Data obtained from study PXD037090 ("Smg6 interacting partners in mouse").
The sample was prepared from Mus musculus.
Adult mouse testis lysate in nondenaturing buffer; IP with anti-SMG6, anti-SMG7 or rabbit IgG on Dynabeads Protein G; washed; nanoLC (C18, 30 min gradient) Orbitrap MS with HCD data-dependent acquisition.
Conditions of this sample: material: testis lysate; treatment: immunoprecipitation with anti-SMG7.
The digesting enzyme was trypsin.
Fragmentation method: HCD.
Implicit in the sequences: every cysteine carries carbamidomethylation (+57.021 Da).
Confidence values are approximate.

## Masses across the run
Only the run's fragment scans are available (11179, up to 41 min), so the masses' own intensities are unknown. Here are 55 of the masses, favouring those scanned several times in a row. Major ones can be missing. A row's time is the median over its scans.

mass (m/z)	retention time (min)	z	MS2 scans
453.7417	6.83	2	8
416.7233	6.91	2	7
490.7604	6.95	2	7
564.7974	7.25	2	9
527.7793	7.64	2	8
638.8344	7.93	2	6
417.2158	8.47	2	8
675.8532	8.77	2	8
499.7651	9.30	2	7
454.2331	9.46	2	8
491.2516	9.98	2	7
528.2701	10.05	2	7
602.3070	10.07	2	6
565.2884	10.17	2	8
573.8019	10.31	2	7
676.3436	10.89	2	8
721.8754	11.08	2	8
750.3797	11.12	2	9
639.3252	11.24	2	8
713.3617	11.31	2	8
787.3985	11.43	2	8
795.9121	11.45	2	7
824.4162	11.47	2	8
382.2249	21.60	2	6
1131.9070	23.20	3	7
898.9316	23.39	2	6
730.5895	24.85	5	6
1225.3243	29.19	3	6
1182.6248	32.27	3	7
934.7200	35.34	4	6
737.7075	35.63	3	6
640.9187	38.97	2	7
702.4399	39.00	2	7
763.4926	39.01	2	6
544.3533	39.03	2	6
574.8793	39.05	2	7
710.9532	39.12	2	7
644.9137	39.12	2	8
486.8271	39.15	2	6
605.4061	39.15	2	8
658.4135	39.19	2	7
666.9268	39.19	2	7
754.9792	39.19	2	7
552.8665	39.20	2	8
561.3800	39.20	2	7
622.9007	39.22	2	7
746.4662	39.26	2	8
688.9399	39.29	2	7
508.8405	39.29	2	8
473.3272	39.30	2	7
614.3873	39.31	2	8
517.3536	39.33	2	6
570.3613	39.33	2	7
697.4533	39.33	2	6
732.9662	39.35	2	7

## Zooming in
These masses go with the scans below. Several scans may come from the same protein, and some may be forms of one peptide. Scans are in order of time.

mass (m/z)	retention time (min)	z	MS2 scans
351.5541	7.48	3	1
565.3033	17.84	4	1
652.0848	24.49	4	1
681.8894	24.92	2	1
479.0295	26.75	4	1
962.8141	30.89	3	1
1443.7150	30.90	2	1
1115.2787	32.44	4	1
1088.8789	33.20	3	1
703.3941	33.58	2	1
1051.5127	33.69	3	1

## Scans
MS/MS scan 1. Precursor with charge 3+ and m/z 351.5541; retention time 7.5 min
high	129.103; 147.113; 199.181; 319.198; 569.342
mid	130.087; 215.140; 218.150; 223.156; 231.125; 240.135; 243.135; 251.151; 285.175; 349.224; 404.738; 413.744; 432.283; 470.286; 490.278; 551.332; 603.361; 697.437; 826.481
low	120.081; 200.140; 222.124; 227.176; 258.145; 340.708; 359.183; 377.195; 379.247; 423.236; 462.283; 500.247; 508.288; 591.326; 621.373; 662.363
Ion assignments:
* 147.113 = y(1)
* 218.150 = y(2)
* 319.198 = y(3)
* 432.283 = y(4)
* 569.342 = y(5)
* 285.175 = y(5)++
* 697.437 = y(6)
* 349.224 = y(6)++
* 826.481 = y(7)
* 413.744 = y(7)++
* 470.286 = y(8)++
* 227.176 = b(2)
* 621.373 = b(5)
* 129.103 = y(1)-H2O
* 130.087 = y(1)-NH3
* 200.140 = y(2)-H2O
* 551.332 = y(5)-H2O
* 340.708 = y(6)-NH3++
* 404.738 = y(7)-H2O++
* 603.361 = b(5)-H2O
* 199.181 = a(2)
* 215.140 = int. IT
* 223.156 = int. HI-CO
* 240.135 = int. EK-H2O
* 243.135 = int. LE
* 251.151 = int. HI
* 258.145 = int. EK
* 379.247 = int. KHI
* 423.236 = int. HITA
* 508.288 = int. LEKH
First choice: LLEKHITAK
Probability correct: 99%
Not ruled out: n/a

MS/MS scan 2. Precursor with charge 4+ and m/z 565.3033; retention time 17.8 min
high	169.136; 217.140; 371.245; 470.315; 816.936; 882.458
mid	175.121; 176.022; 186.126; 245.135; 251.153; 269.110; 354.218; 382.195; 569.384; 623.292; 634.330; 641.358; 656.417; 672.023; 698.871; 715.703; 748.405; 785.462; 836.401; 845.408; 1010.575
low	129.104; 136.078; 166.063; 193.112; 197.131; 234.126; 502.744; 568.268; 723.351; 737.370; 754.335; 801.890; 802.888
Ion assignments:
* 175.121 = y(1)
* 371.245 = y(3)
* 186.126 = y(3)++
* 470.315 = y(4)
* 569.384 = y(5)
* 656.417 = y(6)
* 785.462 = y(7)
* 1010.575 = y(9)
* 641.358 = y(11)++
* 698.871 = y(12)++
* 748.405 = y(13)++
* 816.936 = y(14)++
* 882.458 = y(15)++
* 634.330 = y(16)+++
* 672.023 = y(17)+++
* 715.703 = y(18)+++
* 245.135 = b(2)
* 382.195 = b(6)++
* 737.370 = b(12)++
* 801.890 = b(13)++
* 845.408 = b(14)++
* 354.218 = y(3)-NH3
* 836.401 = b(14)-H2O++
* 217.140 = a(2)
* 169.136 = int. VP-CO
* 197.131 = int. VP
* 251.153 = int. LH
* 269.110 = int. HM
First choice: LMLHMHVDRDPQESVVPVR
Probability correct: 90%
Not ruled out: n/a

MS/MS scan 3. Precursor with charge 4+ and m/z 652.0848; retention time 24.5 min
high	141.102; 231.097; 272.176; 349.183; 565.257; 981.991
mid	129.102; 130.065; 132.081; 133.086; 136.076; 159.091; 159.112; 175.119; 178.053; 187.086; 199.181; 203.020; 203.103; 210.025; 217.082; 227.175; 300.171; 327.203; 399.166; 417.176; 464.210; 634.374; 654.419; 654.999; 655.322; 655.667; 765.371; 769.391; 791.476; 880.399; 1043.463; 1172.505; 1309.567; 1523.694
Ion assignments:
* 175.119 = y(1)
* 349.183 = y(3)
* 464.210 = y(4)
* 565.257 = y(5)
* 765.371 = y(7)
* 880.399 = y(8)
* 1043.463 = y(9)
* 1172.505 = y(10)
* 1309.567 = y(11)
* 1523.694 = y(13)
* 981.991 = y(17)++
* 654.999 = y(17)+++
* 769.391 = y(20)+++
* 300.171 = b(2)
* 272.176 = a(2)
* 203.103 = int. TE-CO
* 217.082 = int. TD
* 231.097 = int. TE
* 327.203 = int. PTK
* 399.166 = int. WTE-H2O
* 417.176 = int. WTE
* 654.419 = int. PTKITI
* 136.076 = Y immonium
* 159.091 = W immonium
First choice: LWTEIPTKITIHEYDSITDSSR
Probability correct: 99%
Not ruled out: n/a

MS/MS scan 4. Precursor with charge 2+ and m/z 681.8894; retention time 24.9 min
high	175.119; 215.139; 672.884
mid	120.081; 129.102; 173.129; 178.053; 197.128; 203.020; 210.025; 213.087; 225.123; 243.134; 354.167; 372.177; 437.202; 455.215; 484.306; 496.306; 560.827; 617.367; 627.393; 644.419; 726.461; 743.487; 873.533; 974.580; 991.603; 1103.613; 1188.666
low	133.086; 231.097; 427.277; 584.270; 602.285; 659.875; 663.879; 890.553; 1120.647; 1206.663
Ion assignments:
* 175.119 = y(1)
* 644.419 = y(5)
* 743.487 = y(6)
* 890.553 = y(7)
* 991.603 = y(8)
* 496.306 = y(8)++
* 1120.647 = y(9)
* 560.827 = y(9)++
* 617.367 = y(10)++
* 243.134 = b(2)
* 372.177 = b(3)
* 1188.666 = b(10)
* 427.277 = y(3)-NH3
* 627.393 = y(5)-NH3
* 726.461 = y(6)-NH3
* 873.533 = y(7)-NH3
* 974.580 = y(8)-NH3
* 1103.613 = y(9)-NH3
* 225.123 = b(2)-H2O
* 354.167 = b(3)-H2O
* 455.215 = b(4)-H2O
* 602.285 = b(5)-H2O
* 215.139 = a(2)
* 672.884 = precursor-H2O++
* 213.087 = int. ET-H2O
* 231.097 = int. ET
* 120.081 = F immonium
First choice: EIETFVSLLRR
Probability correct: 99%
Not ruled out: n/a

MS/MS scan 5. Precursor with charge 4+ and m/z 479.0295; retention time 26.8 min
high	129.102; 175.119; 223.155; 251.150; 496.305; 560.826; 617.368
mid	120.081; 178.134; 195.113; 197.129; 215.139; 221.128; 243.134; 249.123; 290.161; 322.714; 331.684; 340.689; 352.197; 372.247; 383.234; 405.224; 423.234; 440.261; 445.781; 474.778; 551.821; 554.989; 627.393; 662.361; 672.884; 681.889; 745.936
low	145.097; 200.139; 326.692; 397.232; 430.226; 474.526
Compared with scan 4, the neutral mass is about 550.32 Da heavier. Shared peaks include that scan's y(1), y(8)++, y(9)++ and y(10)++.
Ion assignments:
* 175.119 = y(1)
* 322.714 = y(5)++
* 372.247 = y(6)++
* 445.781 = y(7)++
* 496.305 = y(8)++
* 560.826 = y(9)++
* 617.368 = y(10)++
* 681.889 = y(11)++
* 745.936 = y(12)++
* 554.989 = y(14)+++
* 251.150 = b(2)
* 352.197 = b(3)
* 423.234 = b(4)
* 340.689 = b(6)++
* 397.232 = b(7)++
* 627.393 = y(5)-NH3
* 551.821 = y(9)-H2O++
* 672.884 = y(11)-H2O++
* 405.224 = b(4)-H2O
* 662.361 = b(6)-H2O
* 331.684 = b(6)-H2O++
* 223.155 = a(2)
* 474.526 = precursor-H2O++++
* 197.129 = int. IT-H2O
* 200.139 = int. AK
* 215.139 = int. IT
* 221.128 = int. TF-CO
* 243.134 = int. EI
* 249.123 = int. TF
* 430.226 = int. TAKE
* 120.081 = F immonium
* 474.778 = precursor-H2O++++ M+1
First choice: HITAKEIETFVSLLRR
Probability correct: 99%
Not ruled out: n/a

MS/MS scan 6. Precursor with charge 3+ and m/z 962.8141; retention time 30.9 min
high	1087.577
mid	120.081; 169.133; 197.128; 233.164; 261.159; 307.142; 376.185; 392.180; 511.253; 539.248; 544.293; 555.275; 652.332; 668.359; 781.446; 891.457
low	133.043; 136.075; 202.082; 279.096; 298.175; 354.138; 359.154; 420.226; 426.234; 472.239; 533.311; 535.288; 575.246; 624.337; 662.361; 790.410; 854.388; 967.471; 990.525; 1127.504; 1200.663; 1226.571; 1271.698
Ion assignments:
* 307.142 = y(2)
* 420.226 = y(3)
* 533.311 = y(4)
* 790.410 = y(6)
* 891.457 = y(7)
* 990.525 = y(8)
* 1087.577 = y(9)
* 544.293 = y(9)++
* 1200.663 = y(10)
* 1271.698 = y(11)
* 261.159 = b(2)
* 376.185 = b(3)
* 539.248 = b(4)
* 652.332 = b(5)
* 854.388 = b(7)
* 967.471 = b(8)
* 1127.504 = b(9)
* 1226.571 = b(10)
* 535.288 = y(9)-H2O++
* 233.164 = a(2)
* 511.253 = a(4)
* 624.337 = a(5)
* 169.133 = int. PV-CO
* 197.128 = int. PV
* 202.082 = int. SN
* 279.096 = int. DY
* 298.175 = int. PVT
* 359.154 = int. TQE
* 392.180 = int. LDY
* 426.234 = int. PVTQ
* 472.239 = int. TQEL
* 555.275 = int. PVTQE
* 668.359 = int. PVTQEL
* 120.081 = F immonium
* 133.043 = C(cam) immonium
* 136.075 = Y immonium
First choice: FLDYLSDLCVSNSTAIPVTQELICK
Probability correct: 99%
Not ruled out: n/a

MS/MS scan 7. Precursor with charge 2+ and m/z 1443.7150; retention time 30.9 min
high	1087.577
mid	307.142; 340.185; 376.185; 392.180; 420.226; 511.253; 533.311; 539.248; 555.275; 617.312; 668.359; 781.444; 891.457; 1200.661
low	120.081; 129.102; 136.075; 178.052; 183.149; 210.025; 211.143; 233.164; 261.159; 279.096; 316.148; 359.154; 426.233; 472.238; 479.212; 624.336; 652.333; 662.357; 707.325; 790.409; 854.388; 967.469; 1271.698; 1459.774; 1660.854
The same neutral mass as scan 6, at another charge and at about the same time. Recurring here: scan 6's y(2), y(3), y(4), y(6), y(7), y(9), y(10) and y(11).
Ion assignments:
* 307.142 = y(2)
* 420.226 = y(3)
* 533.311 = y(4)
* 662.357 = y(5)
* 790.409 = y(6)
* 891.457 = y(7)
* 1087.577 = y(9)
* 1200.661 = y(10)
* 1271.698 = y(11)
* 1459.774 = y(13)
* 1660.854 = y(15)
* 261.159 = b(2)
* 376.185 = b(3)
* 539.248 = b(4)
* 652.333 = b(5)
* 854.388 = b(7)
* 967.469 = b(8)
* 129.102 = y(1)-H2O
* 233.164 = a(2)
* 511.253 = a(4)
* 624.336 = a(5)
* 183.149 = int. IP-CO
* 211.143 = int. IP
* 279.096 = int. DY
* 316.148 = int. LSD
* 359.154 = int. TQE
* 392.180 = int. LDY
* 426.233 = int. PVTQ
* 472.238 = int. TQEL
* 479.212 = int. DYLS
* 555.275 = int. PVTQE
* 668.359 = int. PVTQEL
* 120.081 = F immonium
* 136.075 = Y immonium
First choice: FLDYLSDLCVSNSTAIPVTQELICK
Probability correct: 99%
Not ruled out: n/a

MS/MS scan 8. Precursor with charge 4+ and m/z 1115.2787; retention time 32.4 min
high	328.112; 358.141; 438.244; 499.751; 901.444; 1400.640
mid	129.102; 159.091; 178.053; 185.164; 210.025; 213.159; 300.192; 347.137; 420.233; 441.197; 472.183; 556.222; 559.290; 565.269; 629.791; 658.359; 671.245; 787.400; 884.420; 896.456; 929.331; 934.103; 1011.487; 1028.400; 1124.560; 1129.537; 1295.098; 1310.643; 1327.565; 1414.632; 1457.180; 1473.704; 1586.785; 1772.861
Ion assignments:
* 438.244 = y(4)
* 896.456 = y(8)
* 1011.487 = y(9)
* 1124.560 = y(10)
* 1310.643 = y(11)
* 1473.704 = y(12)
* 1586.785 = y(13)
* 1772.861 = y(14)
* 1400.640 = y(23)++
* 934.103 = y(23)+++
* 1457.180 = y(24)++
* 213.159 = b(2)
* 300.192 = b(3)
* 559.290 = b(5)
* 658.359 = b(6)
* 787.400 = b(7)
* 901.444 = b(8)
* 1129.537 = b(10)
* 129.102 = y(1)-H2O
* 420.233 = y(4)-H2O
* 884.420 = b(8)-NH3
* 1414.632 = b(13)-H2O
* 185.164 = a(2)
* 328.112 = int. PDD
* 347.137 = int. SMQ
* 358.141 = int. PME
* 441.197 = int. LPDD
* 472.183 = int. ENPM
* 556.222 = int. PDDID
* 159.091 = W immonium
First choice: LVSMQVENPMESSILPDDIDDEEVWLYWIDSNKEPHGK
Probability correct: 90%
Not ruled out: n/a

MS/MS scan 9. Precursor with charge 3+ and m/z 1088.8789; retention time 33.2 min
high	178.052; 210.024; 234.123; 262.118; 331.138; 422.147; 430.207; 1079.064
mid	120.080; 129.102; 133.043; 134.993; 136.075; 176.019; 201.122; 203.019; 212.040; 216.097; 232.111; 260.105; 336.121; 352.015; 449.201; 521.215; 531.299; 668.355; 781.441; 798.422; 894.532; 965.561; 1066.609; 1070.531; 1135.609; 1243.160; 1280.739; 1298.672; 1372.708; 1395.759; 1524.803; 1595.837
Ion assignments:
* 531.299 = y(4)
* 668.355 = y(5)
* 781.441 = y(6)
* 894.532 = y(7)
* 965.561 = y(8)
* 1066.609 = y(9)
* 1280.739 = y(11)
* 1395.759 = y(12)
* 1524.803 = y(13)
* 1595.837 = y(14)
* 798.422 = y(14)++
* 1079.064 = y(19)++
* 1135.609 = y(20)++
* 1243.160 = y(22)++
* 1372.708 = y(24)++
* 262.118 = b(2)
* 422.147 = b(3)
* 521.215 = b(4)
* 129.102 = y(1)-H2O
* 1298.672 = y(23)-NH3++
* 234.123 = a(2)
* 216.097 = int. QS
* 232.111 = int. CV-CO
* 260.105 = int. CV
* 336.121 = int. GYD
* 449.201 = int. IGYD
* 120.080 = F immonium
* 133.043 = C(cam) immonium
* 136.075 = Y immonium
First choice: NFCVMQSQIGYDILAEDTITALLHNNRK
Probability correct: 99%
Not ruled out: n/a

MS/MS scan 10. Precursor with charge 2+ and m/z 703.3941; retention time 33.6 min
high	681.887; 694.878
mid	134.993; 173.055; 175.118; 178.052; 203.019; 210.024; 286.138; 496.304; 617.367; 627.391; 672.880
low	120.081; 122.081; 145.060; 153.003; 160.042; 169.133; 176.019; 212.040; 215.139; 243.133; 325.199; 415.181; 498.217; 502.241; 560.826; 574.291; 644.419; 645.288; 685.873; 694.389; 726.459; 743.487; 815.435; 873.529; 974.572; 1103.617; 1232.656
Relative to scan 4, this peptide measures about 43.01 Da heavier. Shared peaks include scan 4's y(1), y(5), y(6), y(8)++, y(9)++ and y(10)++. Moved by the same mass: scan 4's b(2) to 286.138, b(3) to 415.181.
Ion assignments:
* 175.118 = y(1)
* 644.419 = y(5)
* 743.487 = y(6)
* 496.304 = y(8)++
* 560.826 = y(9)++
* 617.367 = y(10)++
* 173.055 = b(1)
* 286.138 = b(2)
* 415.181 = b(3)
* 627.391 = y(5)-NH3
* 726.459 = y(6)-NH3
* 873.529 = y(7)-NH3
* 974.572 = y(8)-NH3
* 1103.617 = y(9)-NH3
* 498.217 = b(4)-H2O
* 645.288 = b(5)-H2O
* 145.060 = a(1)
* 694.389 = precursor-H2O++
* 694.878 = precursor-NH3++
* 215.139 = int. IE-CO
* 243.133 = int. IE
* 120.081 = F immonium
First choice: [Carbamyl]-EIETFVSLLRR
Probability correct: 90%
Not ruled out: n/a

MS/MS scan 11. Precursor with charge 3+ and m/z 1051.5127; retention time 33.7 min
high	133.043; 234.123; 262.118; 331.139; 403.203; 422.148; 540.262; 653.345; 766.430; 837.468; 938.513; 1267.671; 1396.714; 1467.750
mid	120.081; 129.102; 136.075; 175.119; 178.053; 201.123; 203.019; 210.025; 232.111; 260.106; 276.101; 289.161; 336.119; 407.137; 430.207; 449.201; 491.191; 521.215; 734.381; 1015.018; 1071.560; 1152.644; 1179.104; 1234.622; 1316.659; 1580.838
Relative to scan 9, this peptide measures about 112.10 Da lighter. Recurring here: that scan's b(2), b(3) and b(4). Shifted by that mass, divided by the ion's charge: that scan's y(24)++ to 1316.659 (y(23)++ here).
Ion assignments:
* 175.119 = y(1)
* 289.161 = y(2)
* 403.203 = y(3)
* 540.262 = y(4)
* 653.345 = y(5)
* 766.430 = y(6)
* 837.468 = y(7)
* 938.513 = y(8)
* 1152.644 = y(10)
* 1267.671 = y(11)
* 1396.714 = y(12)
* 1467.750 = y(13)
* 734.381 = y(13)++
* 1580.838 = y(14)
* 1015.018 = y(18)++
* 1071.560 = y(19)++
* 1179.104 = y(21)++
* 1316.659 = y(23)++
* 262.118 = b(2)
* 422.148 = b(3)
* 521.215 = b(4)
* 1234.622 = y(22)-NH3++
* 234.123 = a(2)
* 232.111 = int. CV-CO
* 260.106 = int. CV
* 276.101 = int. M[Oxidation]Q
* 336.119 = int. GYD
* 449.201 = int. IGYD
* 491.191 = int. M[Oxidation]QSQ
* 120.081 = F immonium
* 133.043 = C(cam) immonium
* 136.075 = Y immonium
First choice: NFCVM[Oxidation]QSQIGYDILAEDTITALLHNNR
Probability correct: 99%
Not ruled out: n/a

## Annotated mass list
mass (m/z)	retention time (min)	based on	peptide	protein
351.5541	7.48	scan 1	LLEKHITAK	Itpr2
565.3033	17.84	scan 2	LMLHMHVDRDPQESVVPVR	Itpr2
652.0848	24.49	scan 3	LWTEIPTKITIHEYDSITDSSR	Itpr2
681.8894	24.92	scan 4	EIETFVSLLRR	Itpr2
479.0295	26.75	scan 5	HITAKEIETFVSLLRR	Itpr2
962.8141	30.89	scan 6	FLDYLSDLCVSNSTAIPVTQELICK	Itpr2
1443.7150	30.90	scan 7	FLDYLSDLCVSNSTAIPVTQELICK	Itpr2
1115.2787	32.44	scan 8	LVSMQVENPMESSILPDDIDDEEVWLYWIDSNKEPHGK	Itpr2
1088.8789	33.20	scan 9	NFCVMQSQIGYDILAEDTITALLHNNRK	Itpr2
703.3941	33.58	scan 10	[Carbamyl]-EIETFVSLLRR	Itpr2
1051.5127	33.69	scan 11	NFCVM[Oxidation]QSQIGYDILAEDTITALLHNNR	Itpr2

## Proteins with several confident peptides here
- Scans 1, 2, 3, 4, 5, 6, 7, 8, 9, 10 and 11: 9 peptides of Inositol 1,4,5-trisphosphate-gated calcium channel ITPR2 (Itpr2, Q9Z329). These scans cover residues 577-624, 630-654, 670-707, 781-799 and 803-824 of its 2701 residues.